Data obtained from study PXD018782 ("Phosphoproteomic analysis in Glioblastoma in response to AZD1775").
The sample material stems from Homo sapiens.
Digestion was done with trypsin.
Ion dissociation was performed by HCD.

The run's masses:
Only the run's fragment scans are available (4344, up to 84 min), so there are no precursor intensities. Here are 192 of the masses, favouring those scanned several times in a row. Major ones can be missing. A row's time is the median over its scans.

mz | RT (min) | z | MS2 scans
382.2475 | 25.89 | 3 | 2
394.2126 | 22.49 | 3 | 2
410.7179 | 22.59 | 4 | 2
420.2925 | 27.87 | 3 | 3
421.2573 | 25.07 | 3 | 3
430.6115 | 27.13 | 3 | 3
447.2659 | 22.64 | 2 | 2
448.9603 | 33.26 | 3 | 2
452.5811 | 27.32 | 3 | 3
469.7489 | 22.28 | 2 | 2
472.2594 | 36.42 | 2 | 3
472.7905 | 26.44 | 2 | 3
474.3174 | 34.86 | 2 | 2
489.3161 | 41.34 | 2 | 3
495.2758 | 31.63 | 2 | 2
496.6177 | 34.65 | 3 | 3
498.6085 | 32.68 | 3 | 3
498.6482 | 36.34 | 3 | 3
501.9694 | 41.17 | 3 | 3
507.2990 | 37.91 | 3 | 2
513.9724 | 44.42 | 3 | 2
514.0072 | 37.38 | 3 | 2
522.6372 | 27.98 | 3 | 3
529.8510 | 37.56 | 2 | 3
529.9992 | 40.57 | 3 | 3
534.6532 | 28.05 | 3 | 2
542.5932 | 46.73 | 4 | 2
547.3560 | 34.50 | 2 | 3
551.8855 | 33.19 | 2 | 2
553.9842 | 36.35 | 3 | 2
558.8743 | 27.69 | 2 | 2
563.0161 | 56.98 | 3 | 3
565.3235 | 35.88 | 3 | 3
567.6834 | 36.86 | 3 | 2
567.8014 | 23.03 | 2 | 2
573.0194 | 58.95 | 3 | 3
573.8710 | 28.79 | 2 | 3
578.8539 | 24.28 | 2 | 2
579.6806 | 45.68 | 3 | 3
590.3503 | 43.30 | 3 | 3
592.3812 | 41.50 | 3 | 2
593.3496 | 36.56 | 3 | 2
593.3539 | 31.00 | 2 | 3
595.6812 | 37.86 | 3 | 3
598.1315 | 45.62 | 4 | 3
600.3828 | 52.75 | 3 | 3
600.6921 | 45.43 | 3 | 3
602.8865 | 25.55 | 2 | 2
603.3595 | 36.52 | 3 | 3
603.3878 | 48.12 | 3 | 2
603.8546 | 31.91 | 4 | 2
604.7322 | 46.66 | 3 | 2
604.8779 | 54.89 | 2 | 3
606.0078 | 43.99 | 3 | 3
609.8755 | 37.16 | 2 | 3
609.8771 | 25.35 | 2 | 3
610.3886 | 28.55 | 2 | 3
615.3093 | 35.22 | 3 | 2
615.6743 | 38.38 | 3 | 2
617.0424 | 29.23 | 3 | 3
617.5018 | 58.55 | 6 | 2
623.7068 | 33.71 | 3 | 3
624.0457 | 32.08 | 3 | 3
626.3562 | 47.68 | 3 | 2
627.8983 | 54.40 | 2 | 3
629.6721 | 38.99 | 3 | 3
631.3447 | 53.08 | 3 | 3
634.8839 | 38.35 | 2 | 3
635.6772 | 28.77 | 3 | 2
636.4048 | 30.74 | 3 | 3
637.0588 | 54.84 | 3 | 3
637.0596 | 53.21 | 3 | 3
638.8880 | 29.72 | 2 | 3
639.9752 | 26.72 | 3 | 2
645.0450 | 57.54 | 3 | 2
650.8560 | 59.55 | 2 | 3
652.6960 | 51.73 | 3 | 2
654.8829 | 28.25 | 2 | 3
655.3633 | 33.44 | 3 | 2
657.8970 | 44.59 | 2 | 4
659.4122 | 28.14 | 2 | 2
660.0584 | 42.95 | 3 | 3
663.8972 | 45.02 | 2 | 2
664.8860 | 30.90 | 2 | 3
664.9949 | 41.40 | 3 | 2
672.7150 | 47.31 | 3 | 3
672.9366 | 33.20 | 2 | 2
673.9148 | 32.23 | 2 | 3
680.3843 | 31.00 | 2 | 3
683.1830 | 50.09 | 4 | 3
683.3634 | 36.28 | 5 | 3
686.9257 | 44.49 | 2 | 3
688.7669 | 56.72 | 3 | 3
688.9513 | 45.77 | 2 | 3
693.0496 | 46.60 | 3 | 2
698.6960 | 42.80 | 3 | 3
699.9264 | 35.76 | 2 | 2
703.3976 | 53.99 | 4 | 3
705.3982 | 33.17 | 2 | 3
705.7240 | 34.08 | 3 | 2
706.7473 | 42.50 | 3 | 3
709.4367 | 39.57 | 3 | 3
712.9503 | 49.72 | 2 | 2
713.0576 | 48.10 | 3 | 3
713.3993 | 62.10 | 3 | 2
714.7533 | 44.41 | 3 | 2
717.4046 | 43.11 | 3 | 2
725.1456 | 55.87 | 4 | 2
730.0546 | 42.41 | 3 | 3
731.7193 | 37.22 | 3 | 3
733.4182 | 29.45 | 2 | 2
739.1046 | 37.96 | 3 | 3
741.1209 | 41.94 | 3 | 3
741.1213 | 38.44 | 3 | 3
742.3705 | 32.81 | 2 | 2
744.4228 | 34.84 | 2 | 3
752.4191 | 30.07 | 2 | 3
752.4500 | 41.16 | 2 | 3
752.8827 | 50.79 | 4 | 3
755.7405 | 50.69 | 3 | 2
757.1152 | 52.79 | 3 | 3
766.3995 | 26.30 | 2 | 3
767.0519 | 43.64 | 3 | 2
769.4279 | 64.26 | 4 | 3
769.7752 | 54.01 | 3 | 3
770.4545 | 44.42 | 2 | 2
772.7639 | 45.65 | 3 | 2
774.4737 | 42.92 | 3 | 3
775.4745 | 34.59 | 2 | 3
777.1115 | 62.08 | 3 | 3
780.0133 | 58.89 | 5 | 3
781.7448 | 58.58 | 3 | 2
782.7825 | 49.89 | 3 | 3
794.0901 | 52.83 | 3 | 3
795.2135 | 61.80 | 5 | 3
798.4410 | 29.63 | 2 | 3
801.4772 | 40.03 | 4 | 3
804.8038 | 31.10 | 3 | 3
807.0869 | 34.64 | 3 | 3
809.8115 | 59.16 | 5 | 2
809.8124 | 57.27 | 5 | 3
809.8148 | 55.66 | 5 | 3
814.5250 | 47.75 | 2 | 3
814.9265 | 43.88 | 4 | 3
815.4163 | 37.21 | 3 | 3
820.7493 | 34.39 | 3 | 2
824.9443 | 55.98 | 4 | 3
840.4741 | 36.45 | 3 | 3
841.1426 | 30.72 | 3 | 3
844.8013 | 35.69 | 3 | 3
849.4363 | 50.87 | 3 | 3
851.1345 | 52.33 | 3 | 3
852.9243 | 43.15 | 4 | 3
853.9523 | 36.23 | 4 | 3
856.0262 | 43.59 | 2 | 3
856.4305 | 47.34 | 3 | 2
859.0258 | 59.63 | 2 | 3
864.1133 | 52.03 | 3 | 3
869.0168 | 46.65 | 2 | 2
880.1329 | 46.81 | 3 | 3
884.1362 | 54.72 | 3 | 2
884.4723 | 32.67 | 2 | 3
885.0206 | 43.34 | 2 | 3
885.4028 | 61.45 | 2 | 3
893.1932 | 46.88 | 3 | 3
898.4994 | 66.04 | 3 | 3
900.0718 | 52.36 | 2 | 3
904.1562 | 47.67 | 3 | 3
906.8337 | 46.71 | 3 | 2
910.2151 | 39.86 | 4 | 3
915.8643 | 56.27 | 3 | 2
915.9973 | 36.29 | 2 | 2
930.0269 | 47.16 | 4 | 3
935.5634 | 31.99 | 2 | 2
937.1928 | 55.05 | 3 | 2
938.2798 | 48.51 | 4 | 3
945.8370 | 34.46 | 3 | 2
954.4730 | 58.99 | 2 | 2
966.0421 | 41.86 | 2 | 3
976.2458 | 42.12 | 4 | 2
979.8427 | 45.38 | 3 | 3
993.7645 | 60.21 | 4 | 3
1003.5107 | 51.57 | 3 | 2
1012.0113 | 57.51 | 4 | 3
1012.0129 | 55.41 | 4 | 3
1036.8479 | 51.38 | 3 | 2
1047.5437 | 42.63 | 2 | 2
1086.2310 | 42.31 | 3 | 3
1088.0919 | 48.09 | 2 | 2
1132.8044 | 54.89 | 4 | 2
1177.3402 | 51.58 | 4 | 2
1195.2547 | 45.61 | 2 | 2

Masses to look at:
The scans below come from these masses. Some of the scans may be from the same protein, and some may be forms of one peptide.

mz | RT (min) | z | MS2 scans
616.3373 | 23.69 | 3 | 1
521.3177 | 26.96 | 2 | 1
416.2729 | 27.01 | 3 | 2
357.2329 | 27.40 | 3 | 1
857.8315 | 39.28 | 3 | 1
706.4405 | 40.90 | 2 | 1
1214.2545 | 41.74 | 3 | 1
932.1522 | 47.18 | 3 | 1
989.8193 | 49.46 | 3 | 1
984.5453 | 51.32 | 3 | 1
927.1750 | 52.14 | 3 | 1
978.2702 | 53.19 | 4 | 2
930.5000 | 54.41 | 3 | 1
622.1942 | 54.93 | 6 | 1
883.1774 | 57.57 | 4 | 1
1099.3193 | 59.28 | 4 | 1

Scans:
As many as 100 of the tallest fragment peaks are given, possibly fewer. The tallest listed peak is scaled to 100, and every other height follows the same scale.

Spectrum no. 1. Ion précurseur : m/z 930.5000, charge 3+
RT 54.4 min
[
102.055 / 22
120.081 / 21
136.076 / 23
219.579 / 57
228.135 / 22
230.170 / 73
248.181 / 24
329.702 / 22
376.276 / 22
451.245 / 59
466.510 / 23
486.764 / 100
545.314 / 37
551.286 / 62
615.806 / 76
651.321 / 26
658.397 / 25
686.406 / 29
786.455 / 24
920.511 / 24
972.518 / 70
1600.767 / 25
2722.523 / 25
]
Ions assigned: 102.055 -> imm(E), 120.081 -> imm(F), 136.076 -> imm(Y), 230.170 -> intact tag, 376.276 -> y1, 545.314 -> b3, 658.397 -> b4, 686.406 -> y3, 786.455 -> b5, 920.511 -> y5, 972.518 -> b7
Putative peptide: [TMT6plex]-TVDLQDAEEAVELVQYAYFK[TMT6plex]
Confidence: 90%

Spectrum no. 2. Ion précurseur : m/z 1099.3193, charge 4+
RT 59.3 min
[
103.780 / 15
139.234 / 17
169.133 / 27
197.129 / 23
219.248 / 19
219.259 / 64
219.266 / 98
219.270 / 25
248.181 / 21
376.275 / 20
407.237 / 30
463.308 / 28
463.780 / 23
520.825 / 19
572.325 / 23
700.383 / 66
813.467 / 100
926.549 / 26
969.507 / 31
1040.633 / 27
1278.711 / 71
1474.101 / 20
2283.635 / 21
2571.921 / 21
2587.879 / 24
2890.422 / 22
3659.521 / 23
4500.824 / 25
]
Ions assigned: 376.275 -> y1, 463.308 -> y2, 572.325 -> b4, 700.383 -> b5, 813.467 -> b6, 926.549 -> b7, 969.507 -> y6, 1278.711 -> y9
Putative peptide: [TMT6plex]-EGGVQLLLTIVDTPGFGDAVDNSNC[Carbamidomethyl]WQPVIDYIDSK[TMT6plex]
Confidence: 60%

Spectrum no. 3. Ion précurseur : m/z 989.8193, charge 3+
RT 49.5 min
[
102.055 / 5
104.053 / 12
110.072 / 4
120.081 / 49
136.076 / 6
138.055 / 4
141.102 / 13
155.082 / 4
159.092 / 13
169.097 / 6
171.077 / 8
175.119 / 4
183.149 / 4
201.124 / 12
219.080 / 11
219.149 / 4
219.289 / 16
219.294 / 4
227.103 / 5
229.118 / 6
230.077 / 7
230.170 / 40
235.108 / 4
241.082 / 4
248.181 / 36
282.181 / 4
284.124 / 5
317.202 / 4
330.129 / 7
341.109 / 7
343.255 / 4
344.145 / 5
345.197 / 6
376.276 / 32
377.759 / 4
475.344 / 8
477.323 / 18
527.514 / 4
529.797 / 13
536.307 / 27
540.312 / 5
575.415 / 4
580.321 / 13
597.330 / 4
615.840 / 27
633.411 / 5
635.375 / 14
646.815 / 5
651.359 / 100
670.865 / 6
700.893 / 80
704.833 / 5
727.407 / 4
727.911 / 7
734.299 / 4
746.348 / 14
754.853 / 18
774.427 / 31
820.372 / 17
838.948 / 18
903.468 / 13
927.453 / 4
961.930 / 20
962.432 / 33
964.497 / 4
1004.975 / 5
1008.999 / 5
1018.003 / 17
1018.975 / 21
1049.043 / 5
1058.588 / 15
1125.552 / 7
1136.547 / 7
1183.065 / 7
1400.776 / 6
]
Ions assigned: 102.055 -> imm(E), 104.053 -> imm(M), 120.081 -> imm(F), 201.124 -> internal DL-CO, 229.118 -> internal DL, 230.077 -> internal GGD, 230.170 -> intact tag, 317.202 -> a1, 330.129 -> internal DVD, 344.145 -> internal DDL, 345.197 -> b1, 529.797 -> b6++, 580.321 -> b7++, 615.840 -> b8++, 651.359 -> b9++, 700.893 -> b10++, 774.427 -> b11++, 838.948 -> b12++, 903.468 -> b13++, 1008.999 -> b16-H2O++, 1018.003 -> b16++, 1058.588 -> b6, 1400.776 -> b10
Putative peptide: [TMT6plex]-DK[TMT6plex]PSGDTAAVFEEGGDVDDLLDMI
Confidence: 90%

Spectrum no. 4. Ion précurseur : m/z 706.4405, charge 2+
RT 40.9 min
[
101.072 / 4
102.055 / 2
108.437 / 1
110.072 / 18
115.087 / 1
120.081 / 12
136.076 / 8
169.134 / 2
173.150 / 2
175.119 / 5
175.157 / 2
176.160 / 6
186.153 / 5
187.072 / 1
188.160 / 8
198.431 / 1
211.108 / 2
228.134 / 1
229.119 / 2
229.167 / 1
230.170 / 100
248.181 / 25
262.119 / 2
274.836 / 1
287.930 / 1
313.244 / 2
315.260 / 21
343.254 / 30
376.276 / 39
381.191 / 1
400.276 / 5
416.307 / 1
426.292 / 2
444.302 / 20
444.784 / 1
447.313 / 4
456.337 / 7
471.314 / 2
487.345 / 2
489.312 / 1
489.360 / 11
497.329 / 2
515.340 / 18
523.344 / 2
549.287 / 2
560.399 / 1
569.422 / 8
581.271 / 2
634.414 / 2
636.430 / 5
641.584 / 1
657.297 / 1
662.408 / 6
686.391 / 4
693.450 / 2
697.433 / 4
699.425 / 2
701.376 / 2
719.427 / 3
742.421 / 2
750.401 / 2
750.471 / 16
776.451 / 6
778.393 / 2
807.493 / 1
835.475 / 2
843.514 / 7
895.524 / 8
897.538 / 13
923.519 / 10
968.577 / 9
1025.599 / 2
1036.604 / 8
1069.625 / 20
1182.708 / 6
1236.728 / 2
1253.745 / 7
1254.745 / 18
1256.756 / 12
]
Ions assigned: 120.081 -> imm(F), 230.170 -> intact tag, 262.119 -> internal FGG, 315.260 -> a1, 343.254 -> b1, 376.276 -> y1, 416.307 -> a2, 426.292 -> b2-H2O, 444.302 -> b2, 487.345 -> a3, 489.360 -> y2, 497.329 -> b3-H2O, 515.340 -> b3, 634.414 -> a4, 636.430 -> y3, 662.408 -> b4, 693.450 -> y4, 697.433 -> precursor-H2O++, 719.427 -> b5, 750.471 -> y5, 776.451 -> b6, 895.524 -> a7, 897.538 -> y6, 923.519 -> b7, 968.577 -> y7, 1036.604 -> b8, 1069.625 -> y8
Putative peptide: [TMT6plex]-LTAFGGFLK[TMT6plex]
Confidence: 99%

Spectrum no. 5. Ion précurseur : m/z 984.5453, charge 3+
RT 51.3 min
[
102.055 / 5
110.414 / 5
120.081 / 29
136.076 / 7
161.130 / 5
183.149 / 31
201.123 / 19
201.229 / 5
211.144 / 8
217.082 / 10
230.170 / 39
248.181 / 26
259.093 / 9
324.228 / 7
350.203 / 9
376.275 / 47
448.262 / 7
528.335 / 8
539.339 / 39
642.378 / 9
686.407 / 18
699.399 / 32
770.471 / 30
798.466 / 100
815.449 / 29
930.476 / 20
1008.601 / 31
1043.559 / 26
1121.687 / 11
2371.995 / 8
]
Ions assigned: 102.055 -> imm(E), 120.081 -> imm(F), 136.076 -> imm(Y), 183.149 -> internal PI-CO, 201.123 -> internal LS, 211.144 -> internal PI, 217.082 -> internal SE, 230.170 -> intact tag, 259.093 -> internal EE, 324.228 -> internal PIL, 376.275 -> y1, 528.335 -> b3, 539.339 -> y2, 642.378 -> b4, 686.407 -> y3, 699.399 -> b5, 770.471 -> a6, 798.466 -> b6, 815.449 -> y4, 930.476 -> y5, 1008.601 -> b8, 1043.559 -> y6, 1121.687 -> b9
Putative peptide: [TMT6plex]-QGLNGVPILSEEELSLLDEFYK[TMT6plex]
Confidence: 99%

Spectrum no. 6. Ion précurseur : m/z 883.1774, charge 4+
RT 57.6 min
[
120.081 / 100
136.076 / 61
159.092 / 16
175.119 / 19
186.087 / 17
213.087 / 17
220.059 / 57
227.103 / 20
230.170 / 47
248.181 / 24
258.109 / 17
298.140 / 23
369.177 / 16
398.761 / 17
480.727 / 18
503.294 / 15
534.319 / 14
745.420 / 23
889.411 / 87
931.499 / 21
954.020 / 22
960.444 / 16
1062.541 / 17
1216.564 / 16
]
Ions assigned: 120.081 -> imm(F), 136.076 -> imm(Y), 159.092 -> imm(W), 175.119 -> y1, 186.087 -> internal GQ, 227.103 -> internal PE, 230.170 -> intact tag, 258.109 -> internal DAA, 298.140 -> internal PEA, 369.177 -> internal PEAA, 503.294 -> y5, 745.420 -> y7, 889.411 -> b7, 931.499 -> y8, 960.444 -> b8, 1062.541 -> y9, 1216.564 -> b11
Putative peptide: [TMT6plex]-LSGGDDDAAGQFFPEAAQVAYQMWELSAVAR
Confidence: 90%

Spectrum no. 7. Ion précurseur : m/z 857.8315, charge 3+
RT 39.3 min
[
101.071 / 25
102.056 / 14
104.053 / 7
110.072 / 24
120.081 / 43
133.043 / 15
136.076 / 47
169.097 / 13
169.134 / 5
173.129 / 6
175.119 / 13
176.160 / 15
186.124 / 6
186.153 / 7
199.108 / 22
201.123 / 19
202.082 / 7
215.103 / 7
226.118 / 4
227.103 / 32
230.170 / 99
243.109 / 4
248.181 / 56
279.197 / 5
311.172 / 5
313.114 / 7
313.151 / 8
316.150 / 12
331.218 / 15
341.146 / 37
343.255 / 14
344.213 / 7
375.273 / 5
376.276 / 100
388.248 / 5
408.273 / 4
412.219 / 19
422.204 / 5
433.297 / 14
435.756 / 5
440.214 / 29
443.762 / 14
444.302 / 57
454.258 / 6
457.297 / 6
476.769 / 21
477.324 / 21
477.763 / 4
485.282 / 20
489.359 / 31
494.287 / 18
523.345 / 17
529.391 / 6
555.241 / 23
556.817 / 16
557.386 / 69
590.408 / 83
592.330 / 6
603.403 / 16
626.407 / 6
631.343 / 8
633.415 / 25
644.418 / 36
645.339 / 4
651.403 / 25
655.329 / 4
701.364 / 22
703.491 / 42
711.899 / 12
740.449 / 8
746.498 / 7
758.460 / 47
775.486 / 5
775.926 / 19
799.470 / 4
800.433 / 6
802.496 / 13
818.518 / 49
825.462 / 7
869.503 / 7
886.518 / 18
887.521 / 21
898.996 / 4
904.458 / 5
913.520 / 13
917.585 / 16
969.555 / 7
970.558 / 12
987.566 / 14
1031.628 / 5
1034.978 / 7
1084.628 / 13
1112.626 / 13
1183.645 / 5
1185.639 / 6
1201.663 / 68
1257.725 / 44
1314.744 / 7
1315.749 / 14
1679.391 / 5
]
Ions assigned: 101.071 -> imm(Q), 102.056 -> imm(E), 173.129 -> internal LS-CO, 199.108 -> internal PE-CO, 201.123 -> internal LS, 202.082 -> internal SN, 215.103 -> internal VD, 227.103 -> internal PE, 230.170 -> intact tag, 243.109 -> internal NQ, 316.150 -> internal TVD, 331.218 -> b1, 341.146 -> internal PEN, 376.276 -> y1, 440.214 -> internal PENV, 444.302 -> b2, 489.359 -> y2, 529.391 -> a3, 555.241 -> internal PENVD, 557.386 -> b3, 590.408 -> y3, 626.407 -> b4-H2O, 644.418 -> b4, 703.491 -> y4, 740.449 -> b5-H2O, 758.460 -> b5, 818.518 -> y5, 886.518 -> b6, 887.521 -> b6 isotope, 898.996 -> y14-NH3++, 917.585 -> y6, 969.555 -> b7-H2O, 987.566 -> b7, 1031.628 -> y7, 1112.626 -> y18-NH3++, 1183.645 -> b9-H2O, 1201.663 -> b9, 1257.725 -> y9, 1314.744 -> b10
Putative peptide: [TMT6plex]-TILSNQTVDIPENVDITLK[TMT6plex]
Confidence: 99%

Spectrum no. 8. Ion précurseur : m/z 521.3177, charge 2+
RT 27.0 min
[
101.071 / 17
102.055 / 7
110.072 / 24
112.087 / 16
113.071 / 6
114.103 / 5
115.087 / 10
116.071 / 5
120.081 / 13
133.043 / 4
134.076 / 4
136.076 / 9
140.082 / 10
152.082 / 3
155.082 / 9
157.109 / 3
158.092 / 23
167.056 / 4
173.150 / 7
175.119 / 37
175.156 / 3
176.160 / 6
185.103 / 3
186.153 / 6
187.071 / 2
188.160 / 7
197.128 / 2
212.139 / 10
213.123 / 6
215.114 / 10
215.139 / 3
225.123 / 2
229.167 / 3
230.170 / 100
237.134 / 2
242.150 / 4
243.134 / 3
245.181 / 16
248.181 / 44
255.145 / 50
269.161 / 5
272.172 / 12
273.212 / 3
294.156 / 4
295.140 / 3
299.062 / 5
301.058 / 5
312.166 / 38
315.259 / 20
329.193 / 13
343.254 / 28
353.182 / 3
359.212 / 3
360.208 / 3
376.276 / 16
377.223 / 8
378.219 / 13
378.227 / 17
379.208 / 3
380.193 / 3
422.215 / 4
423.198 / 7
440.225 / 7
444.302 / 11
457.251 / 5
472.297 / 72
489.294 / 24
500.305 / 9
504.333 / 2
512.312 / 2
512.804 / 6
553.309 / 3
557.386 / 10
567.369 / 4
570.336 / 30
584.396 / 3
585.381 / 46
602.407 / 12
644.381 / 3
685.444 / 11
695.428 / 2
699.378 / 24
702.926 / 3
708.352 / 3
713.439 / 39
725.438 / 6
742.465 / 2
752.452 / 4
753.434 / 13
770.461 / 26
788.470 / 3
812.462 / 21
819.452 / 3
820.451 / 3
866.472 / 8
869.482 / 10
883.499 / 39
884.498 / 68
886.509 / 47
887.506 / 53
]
Ions assigned: 101.071 -> imm(Q), 102.055 -> imm(E), 112.087 -> imm(R-NH3), 157.109 -> y1-H2O, 158.092 -> y1-NH3, 175.119 -> y1, 230.170 -> intact tag, 255.145 -> y2-NH3, 272.172 -> y2, 312.166 -> y3-NH3, 315.259 -> a1, 329.193 -> y3, 343.254 -> b1, 440.225 -> y4-NH3, 444.302 -> a2, 457.251 -> y4, 472.297 -> b2, 512.312 -> precursor-H2O++, 512.804 -> precursor-NH3++, 553.309 -> y5-NH3, 557.386 -> a3, 567.369 -> b3-H2O, 570.336 -> y5, 585.381 -> b3, 685.444 -> a4, 695.428 -> b4-H2O, 699.378 -> y6, 713.439 -> b4, 742.465 -> a5, 752.452 -> b5-H2O, 753.434 -> b5-NH3, 770.461 -> b5
Putative peptide: [TMT6plex]-LELQGPR
Confidence: 98%

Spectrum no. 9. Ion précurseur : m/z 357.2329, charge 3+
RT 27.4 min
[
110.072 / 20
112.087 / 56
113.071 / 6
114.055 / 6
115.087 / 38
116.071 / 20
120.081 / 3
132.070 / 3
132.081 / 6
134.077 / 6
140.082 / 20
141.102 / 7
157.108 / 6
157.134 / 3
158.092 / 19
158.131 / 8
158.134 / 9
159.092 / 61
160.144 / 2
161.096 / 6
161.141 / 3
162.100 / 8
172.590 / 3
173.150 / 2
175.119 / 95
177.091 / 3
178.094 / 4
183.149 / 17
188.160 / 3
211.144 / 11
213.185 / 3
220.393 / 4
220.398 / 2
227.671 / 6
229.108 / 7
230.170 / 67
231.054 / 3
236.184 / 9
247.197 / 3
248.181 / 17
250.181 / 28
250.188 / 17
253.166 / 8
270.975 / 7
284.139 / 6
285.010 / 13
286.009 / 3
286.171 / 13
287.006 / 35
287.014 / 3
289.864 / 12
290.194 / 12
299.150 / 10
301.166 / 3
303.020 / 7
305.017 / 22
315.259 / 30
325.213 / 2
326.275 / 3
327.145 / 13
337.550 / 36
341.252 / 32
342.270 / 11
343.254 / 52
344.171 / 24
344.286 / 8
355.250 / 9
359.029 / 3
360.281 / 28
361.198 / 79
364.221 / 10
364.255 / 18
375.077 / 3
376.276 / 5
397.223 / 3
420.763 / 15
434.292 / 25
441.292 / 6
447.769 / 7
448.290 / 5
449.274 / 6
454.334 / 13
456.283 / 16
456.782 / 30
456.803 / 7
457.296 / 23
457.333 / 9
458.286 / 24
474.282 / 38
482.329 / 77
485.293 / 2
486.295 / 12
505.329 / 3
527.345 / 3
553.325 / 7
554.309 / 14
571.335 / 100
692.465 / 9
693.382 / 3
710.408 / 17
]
Ions assigned: no ion series assigned
Putative peptide: no reliable match

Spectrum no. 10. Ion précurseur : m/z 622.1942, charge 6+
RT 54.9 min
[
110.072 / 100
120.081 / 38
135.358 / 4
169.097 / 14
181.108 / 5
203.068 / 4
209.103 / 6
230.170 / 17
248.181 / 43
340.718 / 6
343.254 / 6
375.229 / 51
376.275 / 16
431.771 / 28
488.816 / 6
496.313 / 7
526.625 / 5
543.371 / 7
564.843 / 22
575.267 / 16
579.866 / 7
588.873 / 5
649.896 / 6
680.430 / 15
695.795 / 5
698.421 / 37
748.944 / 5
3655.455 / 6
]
Ions assigned: no ion series assigned
Putative peptide: not identified

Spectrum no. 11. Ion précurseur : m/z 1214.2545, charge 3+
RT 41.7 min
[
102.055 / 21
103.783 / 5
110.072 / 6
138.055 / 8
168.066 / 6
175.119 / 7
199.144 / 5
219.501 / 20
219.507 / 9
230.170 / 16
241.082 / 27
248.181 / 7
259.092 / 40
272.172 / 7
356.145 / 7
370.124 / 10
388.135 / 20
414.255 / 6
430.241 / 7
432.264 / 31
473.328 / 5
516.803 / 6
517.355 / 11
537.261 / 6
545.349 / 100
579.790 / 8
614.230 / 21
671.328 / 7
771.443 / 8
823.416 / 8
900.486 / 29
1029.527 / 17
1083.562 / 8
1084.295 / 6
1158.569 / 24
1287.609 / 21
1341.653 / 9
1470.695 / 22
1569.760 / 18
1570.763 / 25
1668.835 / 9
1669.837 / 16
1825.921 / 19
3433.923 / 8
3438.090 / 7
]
Ions assigned: 102.055 -> imm(E), 110.072 -> imm(H), 175.119 -> y1, 199.144 -> internal VV, 230.170 -> intact tag, 241.082 -> internal EE-H2O, 259.092 -> internal EE, 272.172 -> y2, 356.145 -> internal PEE, 370.124 -> internal EEE-H2O, 388.135 -> internal EEE, 414.255 -> b2-H2O, 430.241 -> y4, 432.264 -> b2, 517.355 -> a3, 545.349 -> b3, 614.230 -> internal PEEEE, 671.328 -> y11++, 771.443 -> b5, 823.416 -> y7, 900.486 -> b6, 1029.527 -> b7, 1083.562 -> y9, 1158.569 -> b8, 1287.609 -> b9, 1341.653 -> y11, 1470.695 -> y12, 1569.760 -> y13, 1570.763 -> y13 isotope, 1668.835 -> y14, 1669.837 -> y14 isotope
Putative peptide: [TMT6plex]-TTIPEEEEEEEEAAGVVVEEELFHQQGTPR
Confidence: 99%

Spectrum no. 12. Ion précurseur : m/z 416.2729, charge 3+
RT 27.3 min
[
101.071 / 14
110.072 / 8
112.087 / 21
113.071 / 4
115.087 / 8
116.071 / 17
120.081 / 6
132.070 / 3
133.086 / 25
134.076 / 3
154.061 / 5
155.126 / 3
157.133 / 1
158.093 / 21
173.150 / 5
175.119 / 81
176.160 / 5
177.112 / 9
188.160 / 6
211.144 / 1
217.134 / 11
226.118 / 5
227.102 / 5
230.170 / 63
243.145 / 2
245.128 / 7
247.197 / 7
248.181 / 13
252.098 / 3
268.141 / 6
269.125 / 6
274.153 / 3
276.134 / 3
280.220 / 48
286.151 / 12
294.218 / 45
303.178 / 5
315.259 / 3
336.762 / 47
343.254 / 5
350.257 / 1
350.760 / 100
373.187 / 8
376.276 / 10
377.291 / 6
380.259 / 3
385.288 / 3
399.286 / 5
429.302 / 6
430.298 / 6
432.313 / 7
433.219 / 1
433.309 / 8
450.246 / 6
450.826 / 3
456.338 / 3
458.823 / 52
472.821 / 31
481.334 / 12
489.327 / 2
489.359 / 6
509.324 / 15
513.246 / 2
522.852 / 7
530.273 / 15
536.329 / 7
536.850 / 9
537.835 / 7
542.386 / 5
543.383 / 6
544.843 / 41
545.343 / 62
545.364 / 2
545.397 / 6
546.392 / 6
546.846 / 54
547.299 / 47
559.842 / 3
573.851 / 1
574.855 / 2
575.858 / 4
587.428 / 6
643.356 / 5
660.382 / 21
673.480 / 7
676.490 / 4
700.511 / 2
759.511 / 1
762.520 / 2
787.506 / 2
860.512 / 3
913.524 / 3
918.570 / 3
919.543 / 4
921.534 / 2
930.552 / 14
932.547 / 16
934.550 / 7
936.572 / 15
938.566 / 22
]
Ions assigned: no ion series assigned
Putative peptide: unidentified

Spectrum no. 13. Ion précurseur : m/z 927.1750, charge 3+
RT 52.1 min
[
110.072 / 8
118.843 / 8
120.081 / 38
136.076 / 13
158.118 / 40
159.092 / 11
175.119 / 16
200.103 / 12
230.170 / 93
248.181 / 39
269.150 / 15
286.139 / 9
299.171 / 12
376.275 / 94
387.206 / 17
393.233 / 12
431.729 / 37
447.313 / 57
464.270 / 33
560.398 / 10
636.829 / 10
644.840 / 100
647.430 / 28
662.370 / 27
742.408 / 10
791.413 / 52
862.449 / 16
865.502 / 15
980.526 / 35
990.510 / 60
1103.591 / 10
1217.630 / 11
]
Ions assigned: 136.076 -> imm(Y), 200.103 -> internal AQ, 230.170 -> intact tag, 286.139 -> internal AVD, 299.171 -> internal LNA, 376.275 -> y1, 393.233 -> b1, 447.313 -> y2, 464.270 -> b2, 560.398 -> y3, 647.430 -> y4, 662.370 -> b4, 791.413 -> b5, 862.449 -> b6, 865.502 -> y6, 980.526 -> y7, 990.510 -> b7, 1103.591 -> b8, 1217.630 -> b9
Putative peptide: [TMT6plex]-YAPTEAQLNAVDALIDSMSLAK[TMT6plex]
Confidence: 99%

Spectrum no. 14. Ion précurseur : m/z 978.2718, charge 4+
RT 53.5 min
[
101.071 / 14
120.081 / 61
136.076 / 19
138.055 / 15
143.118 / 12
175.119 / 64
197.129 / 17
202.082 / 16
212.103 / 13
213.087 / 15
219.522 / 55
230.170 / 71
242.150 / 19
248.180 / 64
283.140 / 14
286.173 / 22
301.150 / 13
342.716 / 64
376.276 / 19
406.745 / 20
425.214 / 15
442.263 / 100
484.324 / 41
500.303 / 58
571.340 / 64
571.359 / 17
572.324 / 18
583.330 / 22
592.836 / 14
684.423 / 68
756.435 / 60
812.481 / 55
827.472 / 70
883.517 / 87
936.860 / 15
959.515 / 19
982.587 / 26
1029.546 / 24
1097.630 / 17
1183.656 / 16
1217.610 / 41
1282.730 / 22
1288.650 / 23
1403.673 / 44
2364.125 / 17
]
Ions assigned: 101.071 -> imm(Q), 175.119 -> y1, 197.129 -> internal PV, 202.082 -> internal NS, 230.170 -> intact tag, 242.150 -> internal LQ, 283.140 -> internal VNS-H2O, 301.150 -> internal VNS, 484.324 -> y4, 500.303 -> b3, 571.340 -> b4, 571.359 -> y5, 684.423 -> b5, 756.435 -> y7, 812.481 -> b6, 827.472 -> y8, 883.517 -> b7, 982.587 -> b8, 1029.546 -> y10, 1183.656 -> b10, 1217.610 -> y12, 1282.730 -> b11, 1288.650 -> y13, 1403.673 -> y14
Putative peptide: [TMT6plex]-AQAALQAVNSVQSGNLALAASAAAVDAGMAMAGQSPVLR
Confidence: 90%

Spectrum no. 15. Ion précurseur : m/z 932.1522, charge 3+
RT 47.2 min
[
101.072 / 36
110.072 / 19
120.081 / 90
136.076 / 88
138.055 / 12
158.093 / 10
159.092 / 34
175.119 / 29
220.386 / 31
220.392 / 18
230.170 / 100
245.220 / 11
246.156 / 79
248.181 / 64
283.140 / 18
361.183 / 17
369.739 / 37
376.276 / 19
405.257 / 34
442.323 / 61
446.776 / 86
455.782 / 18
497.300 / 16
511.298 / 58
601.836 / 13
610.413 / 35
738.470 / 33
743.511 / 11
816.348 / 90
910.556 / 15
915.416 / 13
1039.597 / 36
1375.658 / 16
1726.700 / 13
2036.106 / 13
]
Ions assigned: 101.072 -> imm(Q), 120.081 -> imm(F), 136.076 -> imm(Y), 158.093 -> y1-NH3, 175.119 -> y1, 230.170 -> intact tag, 246.156 -> y2, 361.183 -> y3, 442.323 -> b2, 610.413 -> b4, 738.470 -> b5, 816.348 -> y7, 910.556 -> b7, 915.416 -> y8, 1039.597 -> b8
Putative peptide: [TMT6plex]-VLPAQATEYAFAFIQVPQDDDAR
Confidence: 90%

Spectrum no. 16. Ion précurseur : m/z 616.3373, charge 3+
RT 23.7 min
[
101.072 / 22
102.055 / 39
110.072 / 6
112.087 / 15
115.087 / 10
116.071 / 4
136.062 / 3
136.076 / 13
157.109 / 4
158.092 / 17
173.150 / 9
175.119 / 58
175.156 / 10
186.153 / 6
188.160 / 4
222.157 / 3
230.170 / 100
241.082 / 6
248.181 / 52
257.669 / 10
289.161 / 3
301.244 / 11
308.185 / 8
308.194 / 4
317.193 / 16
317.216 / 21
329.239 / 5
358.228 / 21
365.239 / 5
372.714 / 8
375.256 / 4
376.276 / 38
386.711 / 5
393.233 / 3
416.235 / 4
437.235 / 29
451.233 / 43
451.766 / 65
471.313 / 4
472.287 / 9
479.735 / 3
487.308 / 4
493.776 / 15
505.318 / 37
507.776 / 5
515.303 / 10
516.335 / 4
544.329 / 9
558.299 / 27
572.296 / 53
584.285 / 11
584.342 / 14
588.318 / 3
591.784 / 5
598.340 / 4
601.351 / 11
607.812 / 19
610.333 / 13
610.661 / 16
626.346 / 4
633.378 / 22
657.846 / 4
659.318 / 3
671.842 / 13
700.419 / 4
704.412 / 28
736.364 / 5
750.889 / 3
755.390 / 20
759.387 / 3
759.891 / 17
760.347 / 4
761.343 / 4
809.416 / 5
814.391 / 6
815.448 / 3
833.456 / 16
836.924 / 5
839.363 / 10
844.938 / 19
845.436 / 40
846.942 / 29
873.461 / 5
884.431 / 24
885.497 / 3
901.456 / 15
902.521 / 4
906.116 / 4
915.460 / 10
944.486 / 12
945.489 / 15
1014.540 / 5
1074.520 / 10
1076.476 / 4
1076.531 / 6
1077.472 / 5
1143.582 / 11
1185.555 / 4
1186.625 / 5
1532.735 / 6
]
Ions assigned: 101.072 -> imm(Q), 102.055 -> imm(E), 112.087 -> imm(R-NH3), 230.170 -> intact tag, 257.669 -> b2++, 308.185 -> y3-H2O++, 317.193 -> y3++, 358.228 -> b1, 376.276 -> y1, 386.711 -> b4++, 451.233 -> b5++, 487.308 -> y2-H2O, 505.318 -> y2, 507.776 -> b6++, 572.296 -> b7++, 607.812 -> b8++, 610.333 -> precursor-H2O+++, 610.661 -> precursor-NH3+++, 626.346 -> b3-NH3, 633.378 -> y3, 671.842 -> b9++, 704.412 -> y4, 736.364 -> b10++, 755.390 -> b4-NH3, 815.448 -> y5-H2O, 833.456 -> y5, 873.461 -> a5, 884.431 -> b5-NH3, 901.456 -> b5, 1014.540 -> b6, 1143.582 -> b7, 1186.625 -> y8-H2O
Putative peptide: [TMT6plex]-QREEEIEAQEK[TMT6plex]
Confidence: 99%

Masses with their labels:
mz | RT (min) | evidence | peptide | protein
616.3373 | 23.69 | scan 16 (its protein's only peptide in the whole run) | [TMT6plex]-QREEEIEAQEK[TMT6plex] | DNAJC8 (rests on one peptide)
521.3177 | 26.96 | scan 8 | [TMT6plex]-LELQGPR | NCL (or a close relative)
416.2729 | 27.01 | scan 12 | unlabelled | -
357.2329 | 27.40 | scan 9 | unlabelled | -
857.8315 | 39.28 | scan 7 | [TMT6plex]-TILSNQTVDIPENVDITLK[TMT6plex] | RPL9
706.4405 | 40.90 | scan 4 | [TMT6plex]-LTAFGGFLK[TMT6plex] | LAMA1
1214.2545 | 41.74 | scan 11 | [TMT6plex]-TTIPEEEEEEEEAAGVVVEEELFHQQGTPR | LMNB1
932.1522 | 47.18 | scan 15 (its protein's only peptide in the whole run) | [TMT6plex]-VLPAQATEYAFAFIQVPQDDDAR | SND1 (rests on one peptide)
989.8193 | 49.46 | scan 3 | [TMT6plex]-DK[TMT6plex]PSGDTAAVFEEGGDVDDLLDMI | XRCC5
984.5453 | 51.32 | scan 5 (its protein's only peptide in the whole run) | [TMT6plex]-QGLNGVPILSEEELSLLDEFYK[TMT6plex] | CAPRIN1 (rests on one peptide)
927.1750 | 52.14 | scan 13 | [TMT6plex]-YAPTEAQLNAVDALIDSMSLAK[TMT6plex] | XRCC5
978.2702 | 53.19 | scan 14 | [TMT6plex]-AQAALQAVNSVQSGNLALAASAAAVDAGMAMAGQSPVLR | PTBP1
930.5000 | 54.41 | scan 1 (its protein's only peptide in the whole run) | [TMT6plex]-TVDLQDAEEAVELVQYAYFK[TMT6plex] | MCM3 (rests on one peptide)
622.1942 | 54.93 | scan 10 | unlabelled | -
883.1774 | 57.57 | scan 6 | [TMT6plex]-LSGGDDDAAGQFFPEAAQVAYQMWELSAVAR | ANXA6
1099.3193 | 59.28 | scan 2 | [TMT6plex]-EGGVQLLLTIVDTPGFGDAVDNSNC[Carbamidomethyl]WQPVIDYIDSK[TMT6plex] (uncertain) | SEPTIN7, if the peptide is right

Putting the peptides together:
- Scans 3 and 13: 2 peptides of X-ray repair cross-complementing protein 5 (XRCC5, P13010). These scans cover residues 444-465 and 709-732 of its 732 residues.